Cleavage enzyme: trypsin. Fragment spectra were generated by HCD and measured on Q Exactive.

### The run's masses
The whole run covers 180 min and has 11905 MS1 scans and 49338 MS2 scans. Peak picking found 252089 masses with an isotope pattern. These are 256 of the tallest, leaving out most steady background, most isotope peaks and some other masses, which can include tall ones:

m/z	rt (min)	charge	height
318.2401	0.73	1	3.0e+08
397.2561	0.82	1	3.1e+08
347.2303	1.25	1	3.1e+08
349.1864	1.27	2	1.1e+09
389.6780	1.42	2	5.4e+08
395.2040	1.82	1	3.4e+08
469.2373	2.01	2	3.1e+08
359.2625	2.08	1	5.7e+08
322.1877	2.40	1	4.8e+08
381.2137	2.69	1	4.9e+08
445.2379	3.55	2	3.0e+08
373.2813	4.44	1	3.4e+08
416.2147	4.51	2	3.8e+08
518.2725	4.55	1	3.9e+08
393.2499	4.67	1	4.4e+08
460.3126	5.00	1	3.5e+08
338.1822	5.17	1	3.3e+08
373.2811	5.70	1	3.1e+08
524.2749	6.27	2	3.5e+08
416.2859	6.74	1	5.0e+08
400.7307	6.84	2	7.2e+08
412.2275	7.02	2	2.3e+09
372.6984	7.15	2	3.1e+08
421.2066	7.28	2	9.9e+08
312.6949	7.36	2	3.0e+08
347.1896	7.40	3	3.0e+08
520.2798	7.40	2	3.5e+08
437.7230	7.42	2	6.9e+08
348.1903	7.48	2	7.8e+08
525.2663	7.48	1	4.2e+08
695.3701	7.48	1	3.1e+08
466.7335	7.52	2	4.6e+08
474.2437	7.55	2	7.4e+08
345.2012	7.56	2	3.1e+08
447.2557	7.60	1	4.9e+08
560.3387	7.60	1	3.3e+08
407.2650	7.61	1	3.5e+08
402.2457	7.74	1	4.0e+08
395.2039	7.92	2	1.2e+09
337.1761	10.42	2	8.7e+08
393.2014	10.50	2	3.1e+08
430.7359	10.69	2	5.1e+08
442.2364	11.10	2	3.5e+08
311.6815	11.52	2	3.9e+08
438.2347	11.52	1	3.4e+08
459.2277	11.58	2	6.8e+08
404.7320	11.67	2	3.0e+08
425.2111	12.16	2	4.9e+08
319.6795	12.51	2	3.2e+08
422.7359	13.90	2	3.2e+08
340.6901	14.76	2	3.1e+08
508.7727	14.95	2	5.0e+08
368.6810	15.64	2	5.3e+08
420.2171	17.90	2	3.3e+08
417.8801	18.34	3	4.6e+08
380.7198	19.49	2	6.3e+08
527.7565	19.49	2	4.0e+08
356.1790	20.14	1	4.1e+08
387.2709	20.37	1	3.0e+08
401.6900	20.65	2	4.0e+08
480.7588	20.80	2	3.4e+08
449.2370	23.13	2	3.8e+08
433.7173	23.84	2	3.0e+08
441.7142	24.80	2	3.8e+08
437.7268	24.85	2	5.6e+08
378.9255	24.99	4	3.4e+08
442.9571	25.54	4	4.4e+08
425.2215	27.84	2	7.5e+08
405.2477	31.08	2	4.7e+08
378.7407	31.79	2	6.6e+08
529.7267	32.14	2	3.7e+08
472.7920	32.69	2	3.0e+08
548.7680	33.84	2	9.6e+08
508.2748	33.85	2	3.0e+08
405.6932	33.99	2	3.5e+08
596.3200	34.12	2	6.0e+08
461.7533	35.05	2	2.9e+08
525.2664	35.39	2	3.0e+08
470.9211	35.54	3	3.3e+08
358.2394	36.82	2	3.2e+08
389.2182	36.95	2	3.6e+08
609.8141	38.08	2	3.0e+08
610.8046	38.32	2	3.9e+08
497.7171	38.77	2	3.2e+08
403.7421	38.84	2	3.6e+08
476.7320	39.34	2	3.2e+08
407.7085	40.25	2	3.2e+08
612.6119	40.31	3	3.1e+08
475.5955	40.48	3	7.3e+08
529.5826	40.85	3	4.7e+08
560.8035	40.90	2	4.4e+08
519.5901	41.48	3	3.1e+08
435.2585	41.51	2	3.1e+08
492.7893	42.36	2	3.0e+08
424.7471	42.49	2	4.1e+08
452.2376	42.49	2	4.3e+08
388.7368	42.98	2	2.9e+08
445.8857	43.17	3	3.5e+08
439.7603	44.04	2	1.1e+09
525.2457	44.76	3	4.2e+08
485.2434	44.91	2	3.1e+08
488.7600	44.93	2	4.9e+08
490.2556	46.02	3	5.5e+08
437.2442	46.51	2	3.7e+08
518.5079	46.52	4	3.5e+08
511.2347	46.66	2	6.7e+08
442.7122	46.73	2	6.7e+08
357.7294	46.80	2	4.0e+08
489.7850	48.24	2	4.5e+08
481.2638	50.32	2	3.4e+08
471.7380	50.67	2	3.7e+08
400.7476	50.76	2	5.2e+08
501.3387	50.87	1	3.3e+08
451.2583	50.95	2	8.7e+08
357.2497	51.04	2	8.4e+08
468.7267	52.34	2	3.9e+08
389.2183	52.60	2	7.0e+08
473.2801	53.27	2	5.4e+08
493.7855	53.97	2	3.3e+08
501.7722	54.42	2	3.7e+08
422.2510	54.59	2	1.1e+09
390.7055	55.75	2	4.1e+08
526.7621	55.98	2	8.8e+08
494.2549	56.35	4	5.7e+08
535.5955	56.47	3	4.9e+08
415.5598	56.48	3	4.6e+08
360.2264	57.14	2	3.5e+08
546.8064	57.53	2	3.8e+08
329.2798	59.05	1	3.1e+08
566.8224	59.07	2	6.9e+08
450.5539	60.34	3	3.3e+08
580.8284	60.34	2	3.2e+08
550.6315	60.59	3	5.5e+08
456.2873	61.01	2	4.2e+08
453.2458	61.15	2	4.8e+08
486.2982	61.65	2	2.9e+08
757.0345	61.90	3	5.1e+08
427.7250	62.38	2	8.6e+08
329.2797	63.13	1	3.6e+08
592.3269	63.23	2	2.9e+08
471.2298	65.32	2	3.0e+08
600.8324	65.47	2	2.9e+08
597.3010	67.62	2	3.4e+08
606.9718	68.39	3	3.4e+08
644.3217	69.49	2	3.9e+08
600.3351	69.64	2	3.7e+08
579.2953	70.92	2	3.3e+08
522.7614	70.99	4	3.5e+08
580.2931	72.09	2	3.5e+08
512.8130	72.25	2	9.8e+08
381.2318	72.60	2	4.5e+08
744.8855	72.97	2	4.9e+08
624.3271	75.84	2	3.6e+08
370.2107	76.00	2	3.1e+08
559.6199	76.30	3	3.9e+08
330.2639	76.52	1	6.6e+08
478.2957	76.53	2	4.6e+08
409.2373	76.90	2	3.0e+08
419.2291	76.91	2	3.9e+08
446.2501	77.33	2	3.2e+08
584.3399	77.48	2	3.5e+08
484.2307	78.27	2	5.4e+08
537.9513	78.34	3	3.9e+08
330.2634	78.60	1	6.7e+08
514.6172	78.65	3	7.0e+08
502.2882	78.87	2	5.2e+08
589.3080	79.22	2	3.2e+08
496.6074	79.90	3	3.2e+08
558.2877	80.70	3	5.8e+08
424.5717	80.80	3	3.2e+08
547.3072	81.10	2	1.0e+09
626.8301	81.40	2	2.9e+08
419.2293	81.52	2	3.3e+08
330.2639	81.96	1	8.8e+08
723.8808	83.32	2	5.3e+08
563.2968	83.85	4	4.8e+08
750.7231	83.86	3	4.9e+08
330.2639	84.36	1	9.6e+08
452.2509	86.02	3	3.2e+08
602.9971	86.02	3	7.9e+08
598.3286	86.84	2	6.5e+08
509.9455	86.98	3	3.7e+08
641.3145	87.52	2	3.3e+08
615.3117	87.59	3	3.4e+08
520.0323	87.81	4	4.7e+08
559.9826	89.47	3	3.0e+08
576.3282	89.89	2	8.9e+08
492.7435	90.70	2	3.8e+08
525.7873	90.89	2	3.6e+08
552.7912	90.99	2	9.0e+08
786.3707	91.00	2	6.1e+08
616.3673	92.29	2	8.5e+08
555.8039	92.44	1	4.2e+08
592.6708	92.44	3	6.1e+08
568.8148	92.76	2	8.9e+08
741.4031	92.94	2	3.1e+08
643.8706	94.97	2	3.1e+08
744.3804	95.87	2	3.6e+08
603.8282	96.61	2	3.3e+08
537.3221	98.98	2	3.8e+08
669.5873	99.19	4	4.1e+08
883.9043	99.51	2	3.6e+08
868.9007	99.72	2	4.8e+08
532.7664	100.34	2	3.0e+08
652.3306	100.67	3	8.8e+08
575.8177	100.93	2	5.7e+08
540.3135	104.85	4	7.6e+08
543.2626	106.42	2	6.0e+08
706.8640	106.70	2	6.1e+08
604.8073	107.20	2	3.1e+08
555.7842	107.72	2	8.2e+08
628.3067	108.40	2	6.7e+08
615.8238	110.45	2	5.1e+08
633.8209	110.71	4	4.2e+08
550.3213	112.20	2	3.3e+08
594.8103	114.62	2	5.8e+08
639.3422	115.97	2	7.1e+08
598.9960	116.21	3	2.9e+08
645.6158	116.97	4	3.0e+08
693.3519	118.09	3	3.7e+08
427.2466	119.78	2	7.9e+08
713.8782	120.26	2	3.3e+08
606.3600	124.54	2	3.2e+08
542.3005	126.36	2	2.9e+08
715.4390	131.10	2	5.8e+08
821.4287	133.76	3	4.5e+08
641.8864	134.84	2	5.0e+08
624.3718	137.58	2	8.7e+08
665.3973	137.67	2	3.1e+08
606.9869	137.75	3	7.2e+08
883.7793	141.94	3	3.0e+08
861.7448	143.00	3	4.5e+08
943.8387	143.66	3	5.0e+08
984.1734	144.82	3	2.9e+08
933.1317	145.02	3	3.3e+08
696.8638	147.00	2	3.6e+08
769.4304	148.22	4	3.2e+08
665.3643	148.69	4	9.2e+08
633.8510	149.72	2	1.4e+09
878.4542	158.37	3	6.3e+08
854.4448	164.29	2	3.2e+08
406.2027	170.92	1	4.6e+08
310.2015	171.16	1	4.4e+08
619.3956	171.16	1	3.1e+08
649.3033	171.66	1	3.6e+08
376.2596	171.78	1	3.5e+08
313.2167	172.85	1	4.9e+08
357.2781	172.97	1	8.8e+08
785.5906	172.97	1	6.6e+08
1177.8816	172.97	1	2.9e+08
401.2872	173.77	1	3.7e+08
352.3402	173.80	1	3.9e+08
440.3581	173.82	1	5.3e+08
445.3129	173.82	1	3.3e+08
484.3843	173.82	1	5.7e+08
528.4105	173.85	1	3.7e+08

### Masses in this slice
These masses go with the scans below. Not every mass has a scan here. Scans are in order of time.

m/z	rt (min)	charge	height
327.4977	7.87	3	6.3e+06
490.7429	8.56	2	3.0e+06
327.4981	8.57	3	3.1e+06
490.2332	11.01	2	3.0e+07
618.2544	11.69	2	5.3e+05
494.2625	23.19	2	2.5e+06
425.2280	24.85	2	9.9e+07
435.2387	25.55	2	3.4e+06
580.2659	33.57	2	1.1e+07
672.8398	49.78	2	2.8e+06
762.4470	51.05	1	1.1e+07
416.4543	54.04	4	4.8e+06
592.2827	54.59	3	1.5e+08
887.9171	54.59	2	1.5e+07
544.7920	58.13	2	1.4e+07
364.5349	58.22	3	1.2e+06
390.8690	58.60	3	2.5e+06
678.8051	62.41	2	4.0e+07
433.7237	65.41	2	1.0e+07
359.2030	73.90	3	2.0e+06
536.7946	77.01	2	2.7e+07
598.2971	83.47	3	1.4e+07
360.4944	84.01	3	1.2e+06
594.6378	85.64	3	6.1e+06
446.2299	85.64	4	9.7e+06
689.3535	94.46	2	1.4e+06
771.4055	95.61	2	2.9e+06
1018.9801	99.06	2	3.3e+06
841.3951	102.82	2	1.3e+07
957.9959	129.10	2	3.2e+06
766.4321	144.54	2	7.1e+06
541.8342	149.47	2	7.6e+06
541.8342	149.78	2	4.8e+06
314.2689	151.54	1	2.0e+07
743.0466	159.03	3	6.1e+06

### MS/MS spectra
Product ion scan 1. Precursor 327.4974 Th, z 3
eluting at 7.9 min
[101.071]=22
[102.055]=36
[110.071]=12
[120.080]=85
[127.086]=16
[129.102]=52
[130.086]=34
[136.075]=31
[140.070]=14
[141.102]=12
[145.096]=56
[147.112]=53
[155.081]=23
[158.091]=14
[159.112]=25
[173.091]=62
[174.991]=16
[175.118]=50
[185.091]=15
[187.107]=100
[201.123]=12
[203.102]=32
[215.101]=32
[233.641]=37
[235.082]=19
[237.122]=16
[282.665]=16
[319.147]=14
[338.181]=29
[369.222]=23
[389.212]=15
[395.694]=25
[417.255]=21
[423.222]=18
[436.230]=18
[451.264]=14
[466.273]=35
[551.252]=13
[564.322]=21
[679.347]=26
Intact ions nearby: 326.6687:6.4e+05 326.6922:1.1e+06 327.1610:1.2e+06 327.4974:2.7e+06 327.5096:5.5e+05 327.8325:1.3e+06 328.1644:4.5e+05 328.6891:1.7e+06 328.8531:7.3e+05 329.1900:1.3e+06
Peak labels:
y1+: 147.112
y3+: 417.255
y4+: 564.322
y4++: 282.665
y5+: 679.347
b2+: 173.091
y1-H2O+: 129.102
y1-NH3+: 130.086
y6-H2O++: 395.694
b2-H2O+: 155.081
a2+: 145.096
imm(E): 102.055
imm(F): 120.080
Sequences that fit:
  TAEDFNRK (0.99)

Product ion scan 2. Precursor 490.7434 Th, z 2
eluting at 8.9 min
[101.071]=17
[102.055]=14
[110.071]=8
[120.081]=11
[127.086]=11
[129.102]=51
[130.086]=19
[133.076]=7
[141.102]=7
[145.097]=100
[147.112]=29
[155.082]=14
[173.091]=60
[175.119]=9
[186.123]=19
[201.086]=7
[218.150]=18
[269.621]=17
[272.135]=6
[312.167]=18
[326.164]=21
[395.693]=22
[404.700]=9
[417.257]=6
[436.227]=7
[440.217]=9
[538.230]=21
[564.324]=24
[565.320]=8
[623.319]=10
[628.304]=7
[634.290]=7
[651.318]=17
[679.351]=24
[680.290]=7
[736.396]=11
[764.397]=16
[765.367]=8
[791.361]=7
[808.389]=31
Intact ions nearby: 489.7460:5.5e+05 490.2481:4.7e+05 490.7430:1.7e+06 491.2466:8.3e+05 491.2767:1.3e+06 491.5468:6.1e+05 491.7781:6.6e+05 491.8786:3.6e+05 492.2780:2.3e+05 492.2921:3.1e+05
The same neutral mass as scan 1, in a different charge state. Shared peaks include that scan's b2+, y1+, y3+, y4+ and y5+.
Peak labels:
y1+: 147.112
y3+: 417.257
y4+: 564.324
y5+: 679.351
y6+: 808.389
y6++: 404.700
y7++: 440.217
b2+: 173.091
y1-H2O+: 129.102
y1-NH3+: 130.086
y6-NH3+: 791.361
y6-H2O++: 395.693
b2-H2O+: 155.082
a2+: 145.097
internal AE: 201.086
imm(E): 102.055
imm(F): 120.081
Sequences that fit:
  TAEDFNRK (0.99)

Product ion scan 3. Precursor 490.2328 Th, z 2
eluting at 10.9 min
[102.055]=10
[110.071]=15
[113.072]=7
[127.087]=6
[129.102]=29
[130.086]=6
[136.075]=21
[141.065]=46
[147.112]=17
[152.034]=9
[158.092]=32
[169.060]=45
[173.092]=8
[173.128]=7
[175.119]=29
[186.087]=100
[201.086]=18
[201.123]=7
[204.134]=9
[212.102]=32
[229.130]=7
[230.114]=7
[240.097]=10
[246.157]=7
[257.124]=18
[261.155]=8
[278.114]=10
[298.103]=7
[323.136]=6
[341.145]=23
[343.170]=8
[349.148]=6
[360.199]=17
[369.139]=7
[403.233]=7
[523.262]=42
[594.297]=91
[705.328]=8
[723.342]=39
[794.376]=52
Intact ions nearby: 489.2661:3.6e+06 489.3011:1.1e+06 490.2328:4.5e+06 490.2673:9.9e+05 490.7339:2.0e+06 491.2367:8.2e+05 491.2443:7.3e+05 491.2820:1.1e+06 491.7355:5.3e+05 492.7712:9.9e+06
Peak labels:
y1+: 175.119
y2+: 246.157
y3+: 360.199
y4+: 523.262
y5+: 594.297
y6+: 723.342
y7+: 794.376
b2+: 186.087
b3+: 257.124
y3-NH3+: 343.170
y6-H2O+: 705.328
b2-NH3+: 169.060
b3-NH3+: 240.097
b4-NH3+: 369.139
a2+: 158.092
a3+: 229.130
internal AE-CO: 173.092
internal AE: 201.086
internal YN: 278.114
internal AYN: 349.148
imm(E): 102.055
imm(Y): 136.075
Sequences that fit:
  ANAEAYNAR (0.99)

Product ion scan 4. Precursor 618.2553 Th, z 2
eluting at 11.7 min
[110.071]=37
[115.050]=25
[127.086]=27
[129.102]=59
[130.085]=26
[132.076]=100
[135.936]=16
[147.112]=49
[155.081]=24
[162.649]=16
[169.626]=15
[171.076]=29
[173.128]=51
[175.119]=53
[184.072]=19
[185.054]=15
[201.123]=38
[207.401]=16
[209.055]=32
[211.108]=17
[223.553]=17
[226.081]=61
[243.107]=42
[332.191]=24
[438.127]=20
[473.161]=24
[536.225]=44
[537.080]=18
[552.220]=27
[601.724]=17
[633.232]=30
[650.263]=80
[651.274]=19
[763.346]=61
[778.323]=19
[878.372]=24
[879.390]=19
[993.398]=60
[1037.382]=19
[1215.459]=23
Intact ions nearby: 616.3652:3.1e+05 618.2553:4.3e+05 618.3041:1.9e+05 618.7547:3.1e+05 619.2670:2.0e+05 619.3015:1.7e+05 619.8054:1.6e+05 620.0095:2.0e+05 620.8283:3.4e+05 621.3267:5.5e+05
Peak labels:
y1+: 175.119
y4+: 536.225
y5+: 650.263
y6+: 763.346
y7+: 878.372
y8+: 993.398
b2+: 243.107
b4+: 473.161
y5-NH3+: 633.232
b2-NH3+: 226.081
Sequences that fit:
  NQDDINSNC(cam)R (0.99)

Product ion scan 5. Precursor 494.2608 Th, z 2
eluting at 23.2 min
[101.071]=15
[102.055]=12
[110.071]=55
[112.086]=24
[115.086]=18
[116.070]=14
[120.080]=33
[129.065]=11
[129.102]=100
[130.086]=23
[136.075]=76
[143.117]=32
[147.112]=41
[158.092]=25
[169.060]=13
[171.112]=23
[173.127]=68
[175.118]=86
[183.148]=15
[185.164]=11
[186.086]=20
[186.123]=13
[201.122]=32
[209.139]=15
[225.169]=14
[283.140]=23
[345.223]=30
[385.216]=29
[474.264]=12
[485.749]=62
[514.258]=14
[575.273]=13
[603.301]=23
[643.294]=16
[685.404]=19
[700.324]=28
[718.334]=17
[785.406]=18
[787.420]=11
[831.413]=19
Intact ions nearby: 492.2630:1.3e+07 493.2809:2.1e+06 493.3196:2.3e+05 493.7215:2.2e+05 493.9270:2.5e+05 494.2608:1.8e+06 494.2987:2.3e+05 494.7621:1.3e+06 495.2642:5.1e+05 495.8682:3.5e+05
Peak labels:
y1+: 175.118
y3+: 345.223
y4+: 474.264
y5+: 603.301
y6+: 718.334
y7+: 831.413
b3+: 385.216
b4+: 514.258
b5+: 643.294
b6+: 700.324
y1-NH3+: 158.092
p-NH3++: 485.749
imm(E): 102.055
imm(R-NH3): 112.086
Sequences that fit:
  RLDEEGLR (0.99)

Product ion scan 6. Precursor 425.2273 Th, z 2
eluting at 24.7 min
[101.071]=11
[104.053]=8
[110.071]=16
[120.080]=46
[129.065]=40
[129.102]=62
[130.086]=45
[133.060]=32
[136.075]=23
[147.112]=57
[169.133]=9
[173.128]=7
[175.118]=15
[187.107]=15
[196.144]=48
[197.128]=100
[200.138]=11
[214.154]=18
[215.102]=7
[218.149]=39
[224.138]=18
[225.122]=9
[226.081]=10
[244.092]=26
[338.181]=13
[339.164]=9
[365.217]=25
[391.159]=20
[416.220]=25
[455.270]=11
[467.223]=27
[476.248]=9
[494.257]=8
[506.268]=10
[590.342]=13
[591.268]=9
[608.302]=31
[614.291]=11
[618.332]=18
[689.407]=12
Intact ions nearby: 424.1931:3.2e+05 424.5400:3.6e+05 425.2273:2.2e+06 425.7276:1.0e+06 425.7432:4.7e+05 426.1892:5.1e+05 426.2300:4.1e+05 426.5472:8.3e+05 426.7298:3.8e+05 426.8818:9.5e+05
Peak labels:
y1+: 147.112
y2+: 218.149
y3+: 365.217
y4+: 494.257
y5+: 608.302
y1-H2O+: 129.102
y1-NH3+: 130.086
y2-H2O+: 200.138
y4-H2O+: 476.248
b2-H2O+: 224.138
b2-NH3+: 225.122
b3-H2O+: 338.181
b3-NH3+: 339.164
b4-H2O+: 467.223
b5-H2O+: 614.291
a1+: 101.071
a2+: 214.154
p-H2O++: 416.220
internal NE-H2O: 226.081
internal NE: 244.092
internal NEF: 391.159
imm(F): 120.080
Sequences that fit:
  QINEFAK (0.99)

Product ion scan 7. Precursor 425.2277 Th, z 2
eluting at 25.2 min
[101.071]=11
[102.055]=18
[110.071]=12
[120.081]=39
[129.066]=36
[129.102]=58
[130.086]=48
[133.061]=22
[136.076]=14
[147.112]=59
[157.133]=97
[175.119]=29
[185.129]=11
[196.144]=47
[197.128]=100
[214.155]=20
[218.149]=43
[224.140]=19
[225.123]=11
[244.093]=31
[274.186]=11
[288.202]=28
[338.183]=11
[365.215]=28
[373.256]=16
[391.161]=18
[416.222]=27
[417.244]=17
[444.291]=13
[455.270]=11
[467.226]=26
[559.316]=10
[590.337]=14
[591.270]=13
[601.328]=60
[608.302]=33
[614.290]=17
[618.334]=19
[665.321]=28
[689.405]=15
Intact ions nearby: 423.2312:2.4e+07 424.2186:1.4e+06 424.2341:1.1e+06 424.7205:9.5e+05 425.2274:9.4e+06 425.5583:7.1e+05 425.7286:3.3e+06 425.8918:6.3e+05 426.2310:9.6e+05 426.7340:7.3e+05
Same precursor as scan 6. Shared peaks include scan 6's y1+, y2+, y3+ and y5+.
Peak labels:
y1+: 147.112
y2+: 218.149
y3+: 365.215
y5+: 608.302
y1-H2O+: 129.102
y1-NH3+: 130.086
y5-NH3+: 591.270
b2-H2O+: 224.140
b2-NH3+: 225.123
b3-H2O+: 338.183
b4-H2O+: 467.226
b5-H2O+: 614.290
a1+: 101.071
a2+: 214.155
p-H2O++: 416.222
internal NEF: 391.161
imm(E): 102.055
imm(F): 120.081
Sequences that fit:
  QINEFAK (0.95)

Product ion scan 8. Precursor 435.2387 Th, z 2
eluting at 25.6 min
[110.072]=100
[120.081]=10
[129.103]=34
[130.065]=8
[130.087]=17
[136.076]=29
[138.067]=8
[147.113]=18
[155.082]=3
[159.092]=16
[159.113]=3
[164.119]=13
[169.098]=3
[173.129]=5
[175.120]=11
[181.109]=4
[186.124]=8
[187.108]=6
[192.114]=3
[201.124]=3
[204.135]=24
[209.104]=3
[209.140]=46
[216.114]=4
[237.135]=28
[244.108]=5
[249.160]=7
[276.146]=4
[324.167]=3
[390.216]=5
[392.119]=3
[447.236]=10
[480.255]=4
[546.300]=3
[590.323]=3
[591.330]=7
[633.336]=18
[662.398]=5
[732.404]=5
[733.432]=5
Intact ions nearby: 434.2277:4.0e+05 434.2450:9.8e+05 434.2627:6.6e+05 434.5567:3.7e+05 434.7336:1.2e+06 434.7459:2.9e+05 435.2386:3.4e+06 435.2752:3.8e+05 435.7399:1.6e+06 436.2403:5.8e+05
Peak labels:
y1+: 147.113
y2+: 204.135
y3+: 390.216
y4+: 447.236
y5+: 546.300
y6+: 633.336
y7+: 732.404
b2+: 237.135
b3+: 324.167
b5+: 480.255
y1-H2O+: 129.103
y1-NH3+: 130.087
y2-H2O+: 186.124
y2-NH3+: 187.108
a2+: 209.140
internal GW-CO: 216.114
internal GW: 244.108
imm(H): 110.072
imm(W): 159.092
Sequences that fit:
  HVSVGWGK (0.90)

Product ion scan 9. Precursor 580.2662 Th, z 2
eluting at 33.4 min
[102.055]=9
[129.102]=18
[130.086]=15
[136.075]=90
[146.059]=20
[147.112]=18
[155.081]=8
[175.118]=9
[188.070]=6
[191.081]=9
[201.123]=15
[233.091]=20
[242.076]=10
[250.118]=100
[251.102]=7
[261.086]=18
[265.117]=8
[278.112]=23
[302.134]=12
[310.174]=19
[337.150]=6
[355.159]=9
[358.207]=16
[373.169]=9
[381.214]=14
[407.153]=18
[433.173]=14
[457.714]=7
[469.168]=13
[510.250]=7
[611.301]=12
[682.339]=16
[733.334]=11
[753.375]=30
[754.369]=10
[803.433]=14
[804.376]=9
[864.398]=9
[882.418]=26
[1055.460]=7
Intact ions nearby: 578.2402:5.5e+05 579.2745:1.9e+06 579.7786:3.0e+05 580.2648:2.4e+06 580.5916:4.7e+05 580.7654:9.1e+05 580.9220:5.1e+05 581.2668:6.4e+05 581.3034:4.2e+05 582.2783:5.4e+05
Peak labels:
y1+: 147.112
y2+: 310.174
y3+: 381.214
y4+: 510.250
y5+: 611.301
y6+: 682.339
y7+: 753.375
y8+: 882.418
b2+: 278.112
b3+: 407.153
y1-H2O+: 129.102
y1-NH3+: 130.086
b2-NH3+: 261.086
a2+: 250.118
internal ATE: 302.134
internal EAAT: 373.169
imm(E): 102.055
imm(Y): 136.075
Sequences that fit:
  NYEAATEAYK (0.99)

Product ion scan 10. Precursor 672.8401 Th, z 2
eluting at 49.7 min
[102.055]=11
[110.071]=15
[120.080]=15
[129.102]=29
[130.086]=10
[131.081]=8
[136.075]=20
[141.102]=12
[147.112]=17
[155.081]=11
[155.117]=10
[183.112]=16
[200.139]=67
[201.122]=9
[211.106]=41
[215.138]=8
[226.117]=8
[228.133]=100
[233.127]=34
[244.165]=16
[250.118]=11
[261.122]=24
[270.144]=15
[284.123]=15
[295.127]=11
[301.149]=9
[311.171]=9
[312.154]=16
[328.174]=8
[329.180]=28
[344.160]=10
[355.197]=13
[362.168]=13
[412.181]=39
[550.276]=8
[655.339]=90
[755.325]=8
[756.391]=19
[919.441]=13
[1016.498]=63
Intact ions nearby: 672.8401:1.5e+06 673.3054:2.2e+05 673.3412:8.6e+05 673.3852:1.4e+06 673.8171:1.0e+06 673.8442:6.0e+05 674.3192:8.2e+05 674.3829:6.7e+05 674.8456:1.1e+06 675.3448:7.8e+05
Peak labels:
y1+: 147.112
y2+: 244.165
y6+: 655.339
y6++: 328.174
y7+: 756.391
y8+: 919.441
y9+: 1016.498
b2+: 228.133
b3+: 329.180
y1-H2O+: 129.102
y1-NH3+: 130.086
y3-NH3+: 355.197
y10-H2O++: 550.276
b2-NH3+: 211.106
b3-H2O+: 311.171
b3-NH3+: 312.154
a2+: 200.139
internal PG: 155.081
internal LT: 215.138
internal QP: 226.117
internal PY-CO: 233.127
internal PY: 261.122
internal PGE: 284.123
internal TPY-H2O: 344.160
internal TPY: 362.168
internal PGEQ: 412.181
imm(E): 102.055
imm(Y): 136.075
Sequences that fit:
  NLTPYTPGEQPK (0.99)

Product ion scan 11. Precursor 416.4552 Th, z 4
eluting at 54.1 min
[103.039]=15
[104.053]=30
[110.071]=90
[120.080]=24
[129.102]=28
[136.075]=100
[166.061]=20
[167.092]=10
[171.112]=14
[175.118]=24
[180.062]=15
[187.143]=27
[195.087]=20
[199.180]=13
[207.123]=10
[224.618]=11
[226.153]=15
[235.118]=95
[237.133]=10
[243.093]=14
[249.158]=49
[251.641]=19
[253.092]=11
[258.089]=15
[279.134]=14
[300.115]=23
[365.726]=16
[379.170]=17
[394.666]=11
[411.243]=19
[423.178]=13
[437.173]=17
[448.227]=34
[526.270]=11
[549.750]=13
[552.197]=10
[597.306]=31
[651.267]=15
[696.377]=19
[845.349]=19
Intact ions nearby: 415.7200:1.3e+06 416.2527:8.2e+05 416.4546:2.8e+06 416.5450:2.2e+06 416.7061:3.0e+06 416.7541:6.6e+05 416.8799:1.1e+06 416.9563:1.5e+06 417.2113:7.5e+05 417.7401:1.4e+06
Peak labels: no assignments
Sequences that fit: none found

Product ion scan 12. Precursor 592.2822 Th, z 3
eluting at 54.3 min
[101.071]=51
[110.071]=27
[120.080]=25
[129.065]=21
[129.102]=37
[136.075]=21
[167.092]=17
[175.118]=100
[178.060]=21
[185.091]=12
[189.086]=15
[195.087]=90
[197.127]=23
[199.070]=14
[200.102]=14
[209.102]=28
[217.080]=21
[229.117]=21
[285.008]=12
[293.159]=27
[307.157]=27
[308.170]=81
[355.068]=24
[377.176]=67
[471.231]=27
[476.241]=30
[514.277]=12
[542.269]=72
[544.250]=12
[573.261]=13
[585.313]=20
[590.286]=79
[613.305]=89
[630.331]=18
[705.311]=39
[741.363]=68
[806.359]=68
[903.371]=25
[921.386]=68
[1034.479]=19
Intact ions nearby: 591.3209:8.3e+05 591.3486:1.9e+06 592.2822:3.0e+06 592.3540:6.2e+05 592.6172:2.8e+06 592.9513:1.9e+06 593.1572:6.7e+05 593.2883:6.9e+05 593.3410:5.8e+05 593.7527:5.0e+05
Peak labels:
y1+: 175.118
y3+: 377.176
y4+: 476.241
y5+: 590.286
y6+: 705.311
y7+: 806.359
y8+: 921.386
b2+: 195.087
b3+: 308.170
b4+: 471.231
b5+: 542.269
b6+: 613.305
b6++: 307.157
b7+: 741.363
y5-NH3+: 573.261
y8-H2O+: 903.371
a2+: 167.092
a5+: 514.277
a6+: 585.313
internal DT-CO: 189.086
internal DT-H2O: 199.070
internal AQ: 200.102
internal DT: 217.080
internal ID: 229.117
imm(Q): 101.071
imm(H): 110.071
imm(Y): 136.075
Sequences that fit:
  GHLYAAQIDTDNVSDR (0.99)

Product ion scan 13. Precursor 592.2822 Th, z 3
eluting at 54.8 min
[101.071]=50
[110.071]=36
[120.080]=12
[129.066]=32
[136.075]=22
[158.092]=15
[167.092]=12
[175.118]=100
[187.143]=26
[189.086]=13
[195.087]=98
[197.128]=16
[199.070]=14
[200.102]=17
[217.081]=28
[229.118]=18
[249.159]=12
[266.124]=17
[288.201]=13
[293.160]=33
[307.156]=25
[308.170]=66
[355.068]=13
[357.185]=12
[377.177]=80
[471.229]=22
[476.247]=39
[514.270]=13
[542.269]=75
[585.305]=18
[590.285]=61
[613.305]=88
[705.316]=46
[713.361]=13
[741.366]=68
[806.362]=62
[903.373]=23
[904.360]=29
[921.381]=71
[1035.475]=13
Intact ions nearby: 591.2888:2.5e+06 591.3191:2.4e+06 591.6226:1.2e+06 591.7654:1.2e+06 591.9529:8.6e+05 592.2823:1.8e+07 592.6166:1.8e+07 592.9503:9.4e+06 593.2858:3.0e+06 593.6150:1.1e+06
The same precursor as scan 12. The peaks in common include that scan's b7+, y1+, y3+, y4+, y5+, y6+, y7+ and y8+.
Peak labels:
y1+: 175.118
y3+: 377.177
y4+: 476.247
y5+: 590.285
y6+: 705.316
y7+: 806.362
y8+: 921.381
b2+: 195.087
b3+: 308.170
b4+: 471.229
b5+: 542.269
b6+: 613.305
b6++: 307.156
b7+: 741.366
y1-NH3+: 158.092
y8-H2O+: 903.373
y8-NH3+: 904.360
a2+: 167.092
internal DT-CO: 189.086
internal DT-H2O: 199.070
internal AQ: 200.102
internal DT: 217.081
internal ID: 229.118
imm(Q): 101.071
imm(H): 110.071
imm(Y): 136.075
Sequences that fit:
  GHLYAAQIDTDNVSDR (0.99)

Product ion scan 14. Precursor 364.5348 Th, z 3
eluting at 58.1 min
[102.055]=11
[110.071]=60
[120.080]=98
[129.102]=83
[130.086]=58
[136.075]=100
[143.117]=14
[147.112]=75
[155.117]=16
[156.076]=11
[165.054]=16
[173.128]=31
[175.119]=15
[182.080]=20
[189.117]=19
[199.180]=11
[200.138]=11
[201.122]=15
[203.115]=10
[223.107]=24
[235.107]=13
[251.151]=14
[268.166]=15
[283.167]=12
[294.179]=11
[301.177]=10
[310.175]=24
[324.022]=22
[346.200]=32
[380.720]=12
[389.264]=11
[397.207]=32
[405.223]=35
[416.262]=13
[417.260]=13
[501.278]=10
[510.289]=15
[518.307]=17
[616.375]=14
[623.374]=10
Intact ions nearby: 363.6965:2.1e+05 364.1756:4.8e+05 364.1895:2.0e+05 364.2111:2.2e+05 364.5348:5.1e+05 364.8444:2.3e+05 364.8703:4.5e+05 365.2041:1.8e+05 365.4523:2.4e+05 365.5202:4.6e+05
Peak labels:
y1+: 147.112
y2+: 310.175
y3+: 397.207
y4+: 510.289
y5+: 623.374
y6++: 380.720
y1-H2O+: 129.102
y1-NH3+: 130.086
b3-CH4SO+: 268.166
b4-CH4SO+: 405.223
b5-CH4SO+: 518.307
imm(H): 110.071
imm(Y): 136.075
Sequences that fit:
  M(ox)ALHLLSYK (0.99)

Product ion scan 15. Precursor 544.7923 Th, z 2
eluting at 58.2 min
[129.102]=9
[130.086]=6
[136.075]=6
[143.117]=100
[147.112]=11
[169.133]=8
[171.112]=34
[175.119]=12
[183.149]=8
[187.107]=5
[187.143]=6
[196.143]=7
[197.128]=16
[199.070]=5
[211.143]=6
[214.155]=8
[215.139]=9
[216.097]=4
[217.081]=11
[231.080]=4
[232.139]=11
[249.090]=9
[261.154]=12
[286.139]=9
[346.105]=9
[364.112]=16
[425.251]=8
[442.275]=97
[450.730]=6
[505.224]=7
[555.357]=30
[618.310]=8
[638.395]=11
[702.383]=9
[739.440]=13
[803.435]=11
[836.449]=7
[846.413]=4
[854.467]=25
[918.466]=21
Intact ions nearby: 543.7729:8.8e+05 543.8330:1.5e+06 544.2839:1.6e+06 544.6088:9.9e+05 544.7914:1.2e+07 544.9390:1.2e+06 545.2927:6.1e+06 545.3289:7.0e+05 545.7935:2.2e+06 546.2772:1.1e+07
Peak labels:
y1+: 175.119
y2+: 232.139
y4+: 442.275
y5+: 555.357
y7+: 803.435
y8+: 918.466
b2+: 171.112
b3+: 286.139
y4-NH3+: 425.251
y6-CH4SO+: 638.395
y7-CH4SO+: 739.440
y8-CH4SO+: 854.467
y8-H2O++: 450.730
a2+: 143.117
internal IP-CO: 183.149
internal DT-H2O: 199.070
internal IP: 211.143
internal DT: 217.081
internal TM(ox)-H2O: 231.080
internal TM(ox): 249.090
internal DTM(ox)-H2O: 346.105
internal DTM(ox): 364.112
Sequences that fit:
  AVDTM(ox)IPIGR (0.99)

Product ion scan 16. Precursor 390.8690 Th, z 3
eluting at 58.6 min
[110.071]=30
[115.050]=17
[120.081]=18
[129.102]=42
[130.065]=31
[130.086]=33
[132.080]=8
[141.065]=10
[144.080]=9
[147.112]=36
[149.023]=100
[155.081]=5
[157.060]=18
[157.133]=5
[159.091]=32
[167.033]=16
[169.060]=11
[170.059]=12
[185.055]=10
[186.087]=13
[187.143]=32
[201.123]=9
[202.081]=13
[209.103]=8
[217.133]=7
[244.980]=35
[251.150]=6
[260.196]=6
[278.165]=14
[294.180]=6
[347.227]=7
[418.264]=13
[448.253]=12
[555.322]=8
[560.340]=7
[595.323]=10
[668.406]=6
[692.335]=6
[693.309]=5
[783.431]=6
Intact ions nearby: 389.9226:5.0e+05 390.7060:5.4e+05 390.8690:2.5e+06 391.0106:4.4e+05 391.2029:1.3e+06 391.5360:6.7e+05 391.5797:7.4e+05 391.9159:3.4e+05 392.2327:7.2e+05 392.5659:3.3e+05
Peak labels:
y1+: 147.112
y2+: 260.196
y3+: 347.227
y4+: 418.264
y5+: 555.322
y5++: 278.165
y6+: 668.406
y7+: 783.431
b2+: 202.081
y1-H2O+: 129.102
y1-NH3+: 130.086
y4-NH3++: 201.123
b2-NH3+: 185.055
imm(H): 110.071
imm(W): 159.091
Sequences that fit:
  SNWDIHASLK (0.99)

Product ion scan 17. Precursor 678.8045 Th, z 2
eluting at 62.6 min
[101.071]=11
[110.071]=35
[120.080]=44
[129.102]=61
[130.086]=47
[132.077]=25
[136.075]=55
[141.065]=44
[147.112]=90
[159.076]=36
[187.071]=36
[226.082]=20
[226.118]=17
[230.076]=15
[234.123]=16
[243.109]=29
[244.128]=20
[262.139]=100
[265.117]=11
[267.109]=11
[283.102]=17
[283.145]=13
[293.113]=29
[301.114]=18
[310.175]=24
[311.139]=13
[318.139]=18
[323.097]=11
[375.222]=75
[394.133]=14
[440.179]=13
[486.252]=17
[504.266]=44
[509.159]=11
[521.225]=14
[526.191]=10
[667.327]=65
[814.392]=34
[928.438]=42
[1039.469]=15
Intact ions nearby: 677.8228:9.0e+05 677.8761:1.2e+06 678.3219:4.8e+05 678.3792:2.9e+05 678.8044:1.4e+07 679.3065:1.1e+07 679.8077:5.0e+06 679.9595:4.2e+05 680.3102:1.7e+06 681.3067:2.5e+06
Peak labels:
y1+: 147.112
y2+: 262.139
y3+: 375.222
y4+: 504.266
y5+: 667.327
y6+: 814.392
y7+: 928.438
b2+: 187.071
b3+: 301.114
y1-H2O+: 129.102
y1-NH3+: 130.086
y2-H2O+: 244.128
y4-H2O+: 486.252
y8-NH3+: 1039.469
b3-H2O+: 283.102
b5-NH3+: 526.191
a2+: 159.076
internal DN: 230.076
internal NQ: 243.109
internal YE-CO: 265.117
internal FY-CO: 283.145
internal YE: 293.113
internal FY: 311.139
internal FYE: 440.179
internal YELD: 521.225
imm(Q): 101.071
imm(F): 120.080
imm(Y): 136.075
Sequences that fit:
  ADNQNFYELDK (0.99)

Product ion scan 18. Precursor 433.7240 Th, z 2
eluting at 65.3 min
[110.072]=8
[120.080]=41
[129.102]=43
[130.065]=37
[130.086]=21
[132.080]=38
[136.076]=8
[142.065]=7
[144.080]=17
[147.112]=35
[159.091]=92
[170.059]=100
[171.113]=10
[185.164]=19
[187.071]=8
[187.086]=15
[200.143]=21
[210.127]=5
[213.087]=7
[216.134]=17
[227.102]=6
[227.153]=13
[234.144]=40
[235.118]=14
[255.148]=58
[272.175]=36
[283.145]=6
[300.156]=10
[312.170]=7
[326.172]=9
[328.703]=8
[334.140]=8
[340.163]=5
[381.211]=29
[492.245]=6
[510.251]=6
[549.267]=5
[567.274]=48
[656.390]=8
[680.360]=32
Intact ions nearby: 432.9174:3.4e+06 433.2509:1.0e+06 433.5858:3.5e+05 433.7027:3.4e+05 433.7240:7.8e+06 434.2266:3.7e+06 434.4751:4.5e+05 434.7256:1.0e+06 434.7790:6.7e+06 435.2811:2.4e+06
Peak labels:
y1+: 147.112
y2+: 234.144
y3+: 381.211
y4+: 510.251
y5+: 567.274
y6+: 680.360
y1-H2O+: 129.102
y1-NH3+: 130.086
y2-H2O+: 216.134
y4-H2O+: 492.245
y5-H2O+: 549.267
a2+: 272.175
internal LG: 171.113
internal GE: 187.071
internal LGE: 300.156
internal GEF: 334.140
imm(F): 120.080
imm(W): 159.091
Sequences that fit:
  WLGEFSK (0.99)

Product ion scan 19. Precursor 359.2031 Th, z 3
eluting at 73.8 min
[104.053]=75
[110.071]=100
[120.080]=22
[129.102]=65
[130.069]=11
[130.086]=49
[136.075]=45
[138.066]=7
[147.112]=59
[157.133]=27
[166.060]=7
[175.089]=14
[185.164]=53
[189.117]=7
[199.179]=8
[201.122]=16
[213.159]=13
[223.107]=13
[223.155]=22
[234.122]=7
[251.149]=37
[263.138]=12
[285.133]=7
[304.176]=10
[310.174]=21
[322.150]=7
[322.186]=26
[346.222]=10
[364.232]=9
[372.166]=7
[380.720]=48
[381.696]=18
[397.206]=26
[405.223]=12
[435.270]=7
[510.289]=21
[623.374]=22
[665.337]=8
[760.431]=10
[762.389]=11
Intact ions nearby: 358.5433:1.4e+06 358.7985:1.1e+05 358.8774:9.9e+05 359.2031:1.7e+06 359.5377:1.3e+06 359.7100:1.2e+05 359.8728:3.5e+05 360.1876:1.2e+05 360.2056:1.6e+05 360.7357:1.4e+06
Relative to scan 14, the neutral mass is about 16.00 Da lighter. The peaks in common include that scan's y1+, y2+, y3+, y4+, y5+ and y6++.
Peak labels:
y1+: 147.112
y2+: 310.174
y3+: 397.206
y4+: 510.289
y5+: 623.374
y6+: 760.431
y6++: 380.720
y1-H2O+: 129.102
y1-NH3+: 130.086
a2+: 175.089
internal LS: 201.122
internal LH-CO: 223.155
internal LH: 251.149
internal ALH: 322.186
internal LHL: 364.232
internal ALHL: 435.270
imm(M): 104.053
imm(H): 110.071
imm(Y): 136.075
Sequences that fit:
  MALHLLSYK (0.99)

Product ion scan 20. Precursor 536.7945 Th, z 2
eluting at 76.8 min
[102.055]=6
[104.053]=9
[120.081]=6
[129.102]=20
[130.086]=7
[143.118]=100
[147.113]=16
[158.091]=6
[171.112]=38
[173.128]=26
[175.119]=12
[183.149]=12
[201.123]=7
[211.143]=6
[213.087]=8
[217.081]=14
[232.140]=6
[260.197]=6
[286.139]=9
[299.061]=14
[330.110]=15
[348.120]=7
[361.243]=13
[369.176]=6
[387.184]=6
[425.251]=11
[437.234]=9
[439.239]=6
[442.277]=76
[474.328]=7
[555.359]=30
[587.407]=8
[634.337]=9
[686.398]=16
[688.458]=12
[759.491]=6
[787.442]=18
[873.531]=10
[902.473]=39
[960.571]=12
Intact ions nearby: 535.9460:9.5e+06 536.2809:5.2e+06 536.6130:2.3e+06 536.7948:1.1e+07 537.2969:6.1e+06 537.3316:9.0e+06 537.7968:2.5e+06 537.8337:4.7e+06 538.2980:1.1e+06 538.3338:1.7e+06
Compared with scan 15, this peptide measures about 16.00 Da lighter. Shared peaks include that scan's b2+, b3+, y1+, y2+, y4+ and y5+. Moved by the same mass: scan 15's y7+ to 787.442, y8+ to 902.473.
Peak labels:
y1+: 175.119
y2+: 232.140
y4+: 442.277
y5+: 555.359
y6+: 686.398
y7+: 787.442
y8+: 902.473
b2+: 171.112
b3+: 286.139
b4+: 387.184
y1-NH3+: 158.091
y4-NH3+: 425.251
b4-H2O+: 369.176
a2+: 143.118
internal IP-CO: 183.149
internal IP: 211.143
internal DT: 217.081
internal DTM-H2O: 330.110
internal DTM: 348.120
imm(M): 104.053
Sequences that fit:
  AVDTMIPIGR (0.99)

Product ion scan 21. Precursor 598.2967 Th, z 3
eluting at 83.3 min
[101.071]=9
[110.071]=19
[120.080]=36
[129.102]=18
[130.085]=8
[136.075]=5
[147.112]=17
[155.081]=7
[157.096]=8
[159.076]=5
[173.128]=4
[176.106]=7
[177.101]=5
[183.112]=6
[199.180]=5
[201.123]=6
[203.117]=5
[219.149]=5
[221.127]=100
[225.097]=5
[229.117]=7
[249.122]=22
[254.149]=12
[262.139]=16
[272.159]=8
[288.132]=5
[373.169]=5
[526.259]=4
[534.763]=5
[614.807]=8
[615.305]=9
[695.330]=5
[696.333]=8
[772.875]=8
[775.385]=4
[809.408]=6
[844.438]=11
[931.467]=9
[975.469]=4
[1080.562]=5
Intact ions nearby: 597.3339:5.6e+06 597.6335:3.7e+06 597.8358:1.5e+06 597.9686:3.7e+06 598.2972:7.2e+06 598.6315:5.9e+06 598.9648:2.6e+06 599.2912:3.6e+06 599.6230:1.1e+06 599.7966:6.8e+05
Peak labels: no assignments
Sequences that fit: unknown

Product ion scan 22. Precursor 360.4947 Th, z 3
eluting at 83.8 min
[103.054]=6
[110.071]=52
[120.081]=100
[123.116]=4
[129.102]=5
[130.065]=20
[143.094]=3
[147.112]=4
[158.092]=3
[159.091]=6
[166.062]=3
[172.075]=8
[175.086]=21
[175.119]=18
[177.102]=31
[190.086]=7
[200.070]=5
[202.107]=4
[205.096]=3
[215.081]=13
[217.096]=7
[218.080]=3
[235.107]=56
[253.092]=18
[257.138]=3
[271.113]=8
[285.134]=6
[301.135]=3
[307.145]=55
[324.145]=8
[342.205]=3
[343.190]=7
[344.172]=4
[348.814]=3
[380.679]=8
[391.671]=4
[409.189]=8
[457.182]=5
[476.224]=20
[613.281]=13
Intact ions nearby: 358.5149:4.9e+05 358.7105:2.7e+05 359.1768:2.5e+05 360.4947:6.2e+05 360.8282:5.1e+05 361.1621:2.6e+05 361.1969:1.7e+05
Peak labels:
y1+: 147.112
y2+: 307.145
b2+: 271.113
b3+: 457.182
b4+: 613.281
y1-H2O+: 129.102
imm(W): 159.091
Sequences that fit:
  (ac)-MPWRC(cam)C(cam)K (0.35)

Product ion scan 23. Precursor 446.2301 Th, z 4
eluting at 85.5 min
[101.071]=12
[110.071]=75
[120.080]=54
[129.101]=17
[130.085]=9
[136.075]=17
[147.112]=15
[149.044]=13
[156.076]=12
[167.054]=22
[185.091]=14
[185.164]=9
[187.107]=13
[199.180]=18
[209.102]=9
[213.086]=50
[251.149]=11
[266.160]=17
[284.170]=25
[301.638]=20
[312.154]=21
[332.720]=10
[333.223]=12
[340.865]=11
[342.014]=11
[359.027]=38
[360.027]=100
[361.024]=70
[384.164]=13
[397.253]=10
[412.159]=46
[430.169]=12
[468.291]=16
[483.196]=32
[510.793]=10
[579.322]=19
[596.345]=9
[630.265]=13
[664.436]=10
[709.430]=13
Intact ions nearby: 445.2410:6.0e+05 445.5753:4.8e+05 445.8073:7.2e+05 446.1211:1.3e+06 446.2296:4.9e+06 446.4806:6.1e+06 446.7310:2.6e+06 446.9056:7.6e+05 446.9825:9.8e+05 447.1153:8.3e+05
Peak labels:
y1+: 147.112
y2+: 284.170
y3+: 397.253
y4+: 468.291
y5+: 596.345
y6+: 709.430
y9++: 510.793
y9+++: 340.865
b3+: 430.169
y1-H2O+: 129.101
y1-NH3+: 130.085
y2-H2O+: 266.160
y5-NH3+: 579.322
b3-H2O+: 412.159
b4-H2O+: 483.196
b5-H2O+: 630.265
internal PD-CO: 185.091
internal HA: 209.102
internal PD: 213.086
internal LH: 251.149
internal PDV: 312.154
imm(Q): 101.071
imm(H): 110.071
imm(F): 120.080
imm(Y): 136.075
Sequences that fit:
  EYHAFNPDVIQALHK (0.99)

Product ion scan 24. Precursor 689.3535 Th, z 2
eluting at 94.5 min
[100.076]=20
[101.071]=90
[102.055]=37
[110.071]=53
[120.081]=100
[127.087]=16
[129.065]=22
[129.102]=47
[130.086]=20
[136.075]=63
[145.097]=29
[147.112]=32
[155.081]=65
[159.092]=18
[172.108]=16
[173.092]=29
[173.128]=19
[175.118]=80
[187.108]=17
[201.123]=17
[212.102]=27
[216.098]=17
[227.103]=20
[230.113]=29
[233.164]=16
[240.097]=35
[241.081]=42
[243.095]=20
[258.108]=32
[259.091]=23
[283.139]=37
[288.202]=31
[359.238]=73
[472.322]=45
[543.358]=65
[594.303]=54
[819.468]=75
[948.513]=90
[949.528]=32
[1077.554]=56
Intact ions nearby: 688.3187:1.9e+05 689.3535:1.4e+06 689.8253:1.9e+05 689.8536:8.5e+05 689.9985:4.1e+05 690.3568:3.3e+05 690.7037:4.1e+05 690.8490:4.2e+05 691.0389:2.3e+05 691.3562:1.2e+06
Peak labels:
y1+: 175.118
y2+: 288.202
y3+: 359.238
y4+: 472.322
y5+: 543.358
y7+: 819.468
y8+: 948.513
y9+: 1077.554
b2+: 173.092
y10-H2O++: 594.303
b2-H2O+: 155.081
b3-H2O+: 283.139
a2+: 145.097
internal TQ-H2O: 212.102
internal TQ: 230.113
internal QE-H2O: 240.097
internal EE-H2O: 241.081
internal QE: 258.108
internal EE: 259.091
imm(Q): 101.071
imm(E): 102.055
imm(F): 120.081
Sequences that fit:
  ATQEEEFALALR (0.99)

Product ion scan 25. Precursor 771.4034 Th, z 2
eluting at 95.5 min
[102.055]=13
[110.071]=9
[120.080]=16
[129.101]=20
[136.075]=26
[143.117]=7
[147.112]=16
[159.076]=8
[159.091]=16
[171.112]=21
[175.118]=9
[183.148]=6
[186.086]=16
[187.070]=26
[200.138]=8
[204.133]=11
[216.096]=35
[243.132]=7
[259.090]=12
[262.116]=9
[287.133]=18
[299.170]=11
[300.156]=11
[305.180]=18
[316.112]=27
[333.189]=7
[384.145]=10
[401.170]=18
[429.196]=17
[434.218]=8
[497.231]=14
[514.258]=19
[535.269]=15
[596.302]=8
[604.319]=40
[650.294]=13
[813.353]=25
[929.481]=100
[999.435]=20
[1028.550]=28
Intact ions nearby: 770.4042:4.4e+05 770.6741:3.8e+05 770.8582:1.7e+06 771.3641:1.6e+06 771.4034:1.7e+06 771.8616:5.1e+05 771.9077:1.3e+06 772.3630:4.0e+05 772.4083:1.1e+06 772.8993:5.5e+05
Peak labels:
y1+: 175.118
y3+: 434.218
y5+: 604.319
y8+: 929.481
y9+: 1028.550
b2+: 216.096
b3+: 287.133
b5+: 514.258
b4-NH3+: 384.145
b5-NH3+: 497.231
b6-NH3+: 596.302
internal GI-CO: 143.117
internal GI: 171.112
internal NA: 186.086
internal ANI: 299.170
Sequences that fit:
  TNANIVPIDGIC(cam)VR (0.99)

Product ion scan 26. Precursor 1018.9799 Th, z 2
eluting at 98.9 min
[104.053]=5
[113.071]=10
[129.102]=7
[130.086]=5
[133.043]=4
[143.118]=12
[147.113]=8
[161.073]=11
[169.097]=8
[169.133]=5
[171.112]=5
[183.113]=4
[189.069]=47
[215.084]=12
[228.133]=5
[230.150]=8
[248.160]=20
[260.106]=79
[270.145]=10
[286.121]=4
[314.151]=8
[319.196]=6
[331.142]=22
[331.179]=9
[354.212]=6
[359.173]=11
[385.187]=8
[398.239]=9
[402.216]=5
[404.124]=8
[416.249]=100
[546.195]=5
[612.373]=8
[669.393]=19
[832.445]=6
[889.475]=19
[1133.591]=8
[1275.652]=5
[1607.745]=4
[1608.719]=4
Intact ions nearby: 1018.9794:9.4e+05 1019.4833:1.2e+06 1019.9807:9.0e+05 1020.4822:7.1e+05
Peak labels:
y1+: 147.113
y2+: 248.160
y3+: 319.196
y4+: 416.249
y6+: 612.373
y7+: 669.393
y8+: 832.445
y9+: 889.475
y11+: 1133.591
y16+: 1607.745
b2+: 189.069
b3+: 260.106
b4+: 359.173
y1-H2O+: 129.102
y1-NH3+: 130.086
y2-H2O+: 230.150
y4-H2O+: 398.239
a2+: 161.073
a4+: 331.179
internal AV-CO: 143.118
internal PA: 169.097
internal AV: 171.112
internal VAG: 228.133
internal PAT: 270.145
internal AGC(cam)D: 404.124
imm(M): 104.053
imm(C(cam)): 133.043
Sequences that fit:
  GMAVAGC(cam)DAAIMGYGPVPATK (0.99)

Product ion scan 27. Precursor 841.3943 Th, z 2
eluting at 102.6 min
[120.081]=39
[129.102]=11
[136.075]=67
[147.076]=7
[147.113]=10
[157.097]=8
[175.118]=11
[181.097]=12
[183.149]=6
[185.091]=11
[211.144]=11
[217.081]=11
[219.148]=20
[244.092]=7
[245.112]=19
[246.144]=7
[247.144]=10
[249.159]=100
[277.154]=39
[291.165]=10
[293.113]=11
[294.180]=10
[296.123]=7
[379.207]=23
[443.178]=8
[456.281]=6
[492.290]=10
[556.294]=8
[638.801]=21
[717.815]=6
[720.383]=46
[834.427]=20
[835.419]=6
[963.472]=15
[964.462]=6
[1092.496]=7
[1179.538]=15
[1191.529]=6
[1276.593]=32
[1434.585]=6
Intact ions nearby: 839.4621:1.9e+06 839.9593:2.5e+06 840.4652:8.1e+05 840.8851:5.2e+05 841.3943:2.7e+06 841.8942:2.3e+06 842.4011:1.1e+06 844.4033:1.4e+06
Peak labels:
y1+: 175.118
y3+: 379.207
y4+: 492.290
y6+: 720.383
y7+: 834.427
y8+: 963.472
y10+: 1179.538
y11+: 1276.593
y11++: 638.801
b2+: 277.154
a2+: 249.159
internal PS-CO: 157.097
internal PS: 185.091
internal SE: 217.081
internal EN: 244.092
internal YE: 293.113
internal EPSE: 443.178
imm(F): 120.081
imm(Y): 136.075
Sequences that fit:
  LYEPSEENPMLGFR (0.99)

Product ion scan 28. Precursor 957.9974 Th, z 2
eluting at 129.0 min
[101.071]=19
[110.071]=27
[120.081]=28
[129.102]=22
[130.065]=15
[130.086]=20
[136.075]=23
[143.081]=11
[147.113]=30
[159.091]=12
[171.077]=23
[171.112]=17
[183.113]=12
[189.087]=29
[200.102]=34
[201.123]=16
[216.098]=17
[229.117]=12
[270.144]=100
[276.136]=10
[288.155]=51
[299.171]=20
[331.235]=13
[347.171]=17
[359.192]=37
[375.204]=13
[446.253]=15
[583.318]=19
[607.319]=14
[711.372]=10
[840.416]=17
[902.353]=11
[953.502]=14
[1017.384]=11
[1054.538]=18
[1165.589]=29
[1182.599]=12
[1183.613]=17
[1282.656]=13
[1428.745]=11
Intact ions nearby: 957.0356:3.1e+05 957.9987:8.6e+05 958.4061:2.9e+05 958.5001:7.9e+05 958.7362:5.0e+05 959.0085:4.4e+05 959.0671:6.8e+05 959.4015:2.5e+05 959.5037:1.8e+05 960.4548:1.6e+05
Peak labels:
y1+: 147.113
y3+: 331.235
y4+: 446.253
y5+: 583.318
y6+: 711.372
y7+: 840.416
y8+: 953.502
y9+: 1054.538
y10+: 1182.599
y12+: 1428.745
b2+: 189.087
b3+: 288.155
b4+: 359.192
y1-H2O+: 129.102
y1-NH3+: 130.086
y10-NH3+: 1165.589
b2-H2O+: 171.077
b3-H2O+: 270.144
internal VA: 171.112
internal TV-H2O: 183.113
internal AQ: 200.102
internal TV: 201.123
internal QF: 276.136
internal VAQ: 299.171
internal AQF: 347.171
internal QFV: 375.204
imm(Q): 101.071
imm(H): 110.071
imm(F): 120.081
y10+ iso1: 1183.613
Sequences that fit:
  STVAQFVQTLEQHDALK (0.99)

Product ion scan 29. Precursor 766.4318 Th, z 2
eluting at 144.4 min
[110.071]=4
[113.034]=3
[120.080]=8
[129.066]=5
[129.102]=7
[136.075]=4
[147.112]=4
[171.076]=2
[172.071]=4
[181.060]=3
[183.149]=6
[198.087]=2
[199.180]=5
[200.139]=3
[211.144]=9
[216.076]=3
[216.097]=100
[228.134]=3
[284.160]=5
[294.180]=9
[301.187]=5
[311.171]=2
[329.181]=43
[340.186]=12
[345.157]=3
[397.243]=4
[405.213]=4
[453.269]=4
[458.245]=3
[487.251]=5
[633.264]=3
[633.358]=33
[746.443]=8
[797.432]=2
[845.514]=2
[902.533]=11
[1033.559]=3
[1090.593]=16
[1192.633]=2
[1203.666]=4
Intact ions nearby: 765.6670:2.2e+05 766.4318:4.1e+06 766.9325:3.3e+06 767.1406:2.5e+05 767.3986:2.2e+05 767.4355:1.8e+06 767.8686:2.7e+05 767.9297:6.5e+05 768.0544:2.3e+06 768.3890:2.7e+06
Peak labels:
y1+: 147.112
y2+: 294.180
y5+: 633.358
y6+: 746.443
y7+: 845.514
y8+: 902.533
y10+: 1090.593
y11+: 1203.666
b2+: 216.097
b3+: 329.181
y1-H2O+: 129.102
y3-H2O+: 405.213
b2-H2O+: 198.087
b3-H2O+: 311.171
a3+: 301.187
internal LP-CO: 183.149
internal NL-CO: 200.139
internal LP: 211.144
internal NL: 228.134
internal PLE: 340.186
internal GMGV: 345.157
internal LPLE: 453.269
internal PLEF: 487.251
imm(F): 120.080
Sequences that fit:
  TNLIGMGVLPLEFK (0.99)

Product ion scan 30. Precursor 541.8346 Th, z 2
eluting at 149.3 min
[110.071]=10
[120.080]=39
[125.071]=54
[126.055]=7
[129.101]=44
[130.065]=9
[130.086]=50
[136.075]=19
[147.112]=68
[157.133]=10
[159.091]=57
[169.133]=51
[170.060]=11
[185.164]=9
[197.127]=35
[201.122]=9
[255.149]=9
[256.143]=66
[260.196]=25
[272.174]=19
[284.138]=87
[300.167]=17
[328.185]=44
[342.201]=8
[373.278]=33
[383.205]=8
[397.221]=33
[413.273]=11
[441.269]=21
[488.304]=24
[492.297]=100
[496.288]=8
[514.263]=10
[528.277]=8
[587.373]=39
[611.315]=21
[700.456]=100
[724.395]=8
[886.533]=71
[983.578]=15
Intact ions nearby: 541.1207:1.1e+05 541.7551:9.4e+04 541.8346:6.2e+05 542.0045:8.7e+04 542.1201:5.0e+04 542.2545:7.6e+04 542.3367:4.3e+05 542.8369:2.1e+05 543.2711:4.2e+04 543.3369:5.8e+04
Peak labels:
y1+: 147.112
y2+: 260.196
y3+: 373.278
y4+: 488.304
y5+: 587.373
y6+: 700.456
y7+: 886.533
y8+: 983.578
y8++: 492.297
b2+: 197.127
b3+: 383.205
b4+: 496.288
y1-H2O+: 129.101
y1-NH3+: 130.086
a2+: 169.133
internal PW-CO: 256.143
internal WL-CO: 272.174
internal PW: 284.138
internal WL: 300.167
internal LVD: 328.185
internal DLL: 342.201
internal PWL: 397.221
internal LVDL: 441.269
internal WLVD: 514.263
internal PWLVD: 611.315
internal PWLVDL: 724.395
imm(W): 159.091
Sequences that fit:
  VPWLVDLLK (0.99)

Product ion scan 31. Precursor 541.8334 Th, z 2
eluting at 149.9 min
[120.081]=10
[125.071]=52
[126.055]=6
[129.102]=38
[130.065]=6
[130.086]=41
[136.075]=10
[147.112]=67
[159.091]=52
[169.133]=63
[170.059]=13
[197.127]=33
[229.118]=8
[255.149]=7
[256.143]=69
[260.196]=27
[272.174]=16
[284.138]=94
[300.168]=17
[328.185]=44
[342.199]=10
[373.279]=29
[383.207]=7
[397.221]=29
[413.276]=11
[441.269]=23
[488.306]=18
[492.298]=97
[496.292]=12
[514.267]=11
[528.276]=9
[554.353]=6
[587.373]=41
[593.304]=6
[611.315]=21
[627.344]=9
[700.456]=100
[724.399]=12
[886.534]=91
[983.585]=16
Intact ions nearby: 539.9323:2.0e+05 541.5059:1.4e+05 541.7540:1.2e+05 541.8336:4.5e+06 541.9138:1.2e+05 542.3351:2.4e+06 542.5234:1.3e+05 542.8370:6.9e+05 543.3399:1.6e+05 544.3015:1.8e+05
The same precursor as scan 30. The peaks in common include scan 30's y2+, y3+, y4+, y5+, y6+, y7+, y8+ and y8++.
Peak labels:
y1+: 147.112
y2+: 260.196
y3+: 373.279
y4+: 488.306
y5+: 587.373
y6+: 700.456
y7+: 886.534
y8+: 983.585
y8++: 492.298
b2+: 197.127
b3+: 383.207
b4+: 496.292
y1-H2O+: 129.102
y1-NH3+: 130.086
a2+: 169.133
internal DL: 229.118
internal PW-CO: 256.143
internal WL-CO: 272.174
internal PW: 284.138
internal WL: 300.168
internal LVD: 328.185
internal DLL: 342.199
internal PWL: 397.221
internal LVDL: 441.269
internal WLVD: 514.267
internal PWLVD: 611.315
internal PWLVDL: 724.399
imm(W): 159.091
Sequences that fit:
  VPWLVDLLK (0.99)

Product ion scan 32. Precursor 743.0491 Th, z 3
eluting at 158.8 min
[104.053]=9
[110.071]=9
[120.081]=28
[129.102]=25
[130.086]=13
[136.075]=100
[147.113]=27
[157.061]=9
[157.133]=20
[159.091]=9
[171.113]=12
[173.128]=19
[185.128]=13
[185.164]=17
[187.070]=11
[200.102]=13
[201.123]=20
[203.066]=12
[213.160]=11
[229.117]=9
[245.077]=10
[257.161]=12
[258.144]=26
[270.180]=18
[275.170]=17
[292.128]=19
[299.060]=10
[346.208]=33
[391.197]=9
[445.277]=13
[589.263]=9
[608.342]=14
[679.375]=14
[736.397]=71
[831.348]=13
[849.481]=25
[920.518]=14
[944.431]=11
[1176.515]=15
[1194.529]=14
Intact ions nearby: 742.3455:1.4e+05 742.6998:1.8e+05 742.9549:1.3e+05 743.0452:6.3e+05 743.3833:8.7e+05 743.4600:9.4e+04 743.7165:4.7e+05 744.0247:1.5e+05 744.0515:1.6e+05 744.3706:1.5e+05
Peak labels:
y1+: 147.113
y2+: 275.170
y3+: 346.208
y4+: 445.277
y5+: 608.342
y6+: 679.375
y7+: 736.397
y8+: 849.481
y9+: 920.518
b2+: 203.066
b7+: 831.348
b8+: 944.431
b10+: 1194.529
y1-H2O+: 129.102
y1-NH3+: 130.086
y2-H2O+: 257.161
y2-NH3+: 258.144
b10-H2O+: 1176.515
internal IA-CO: 157.133
internal LG: 171.113
internal SI-CO: 173.128
internal IA: 185.128
internal AQ: 200.102
internal SI: 201.123
internal LD: 229.117
internal DE: 245.077
internal GAY: 292.128
internal GAYV: 391.197
imm(Y): 136.075
Sequences that fit:
  SDDELDRLYSIALGAYVAQK (0.99)

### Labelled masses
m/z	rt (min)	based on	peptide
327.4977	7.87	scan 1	TAEDFNRK
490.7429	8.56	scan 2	TAEDFNRK
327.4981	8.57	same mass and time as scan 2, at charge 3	TAEDFNRK
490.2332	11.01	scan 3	ANAEAYNAR
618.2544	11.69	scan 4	NQDDINSNC(cam)R
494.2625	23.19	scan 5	RLDEEGLR
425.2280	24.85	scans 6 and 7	QINEFAK
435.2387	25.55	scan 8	HVSVGWGK
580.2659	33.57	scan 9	NYEAATEAYK
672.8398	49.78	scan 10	NLTPYTPGEQPK
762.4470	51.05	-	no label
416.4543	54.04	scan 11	no label
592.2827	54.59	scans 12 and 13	GHLYAAQIDTDNVSDR
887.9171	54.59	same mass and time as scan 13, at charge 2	GHLYAAQIDTDNVSDR
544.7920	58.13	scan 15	AVDTM(ox)IPIGR
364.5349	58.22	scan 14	M(ox)ALHLLSYK
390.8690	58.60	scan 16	SNWDIHASLK
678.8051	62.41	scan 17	ADNQNFYELDK
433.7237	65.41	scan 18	WLGEFSK
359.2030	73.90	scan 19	MALHLLSYK
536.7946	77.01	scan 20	AVDTMIPIGR
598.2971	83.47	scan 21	no label
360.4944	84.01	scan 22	(ac)-MPWRC(cam)C(cam)K (only a guess)
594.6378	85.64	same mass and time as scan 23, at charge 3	EYHAFNPDVIQALHK
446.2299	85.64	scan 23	EYHAFNPDVIQALHK
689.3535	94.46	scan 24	ATQEEEFALALR
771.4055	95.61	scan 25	TNANIVPIDGIC(cam)VR
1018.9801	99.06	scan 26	GMAVAGC(cam)DAAIMGYGPVPATK
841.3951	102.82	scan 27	LYEPSEENPMLGFR
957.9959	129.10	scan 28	STVAQFVQTLEQHDALK
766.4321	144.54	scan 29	TNLIGMGVLPLEFK
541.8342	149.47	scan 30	VPWLVDLLK
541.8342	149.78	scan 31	VPWLVDLLK
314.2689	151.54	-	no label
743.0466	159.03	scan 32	SDDELDRLYSIALGAYVAQK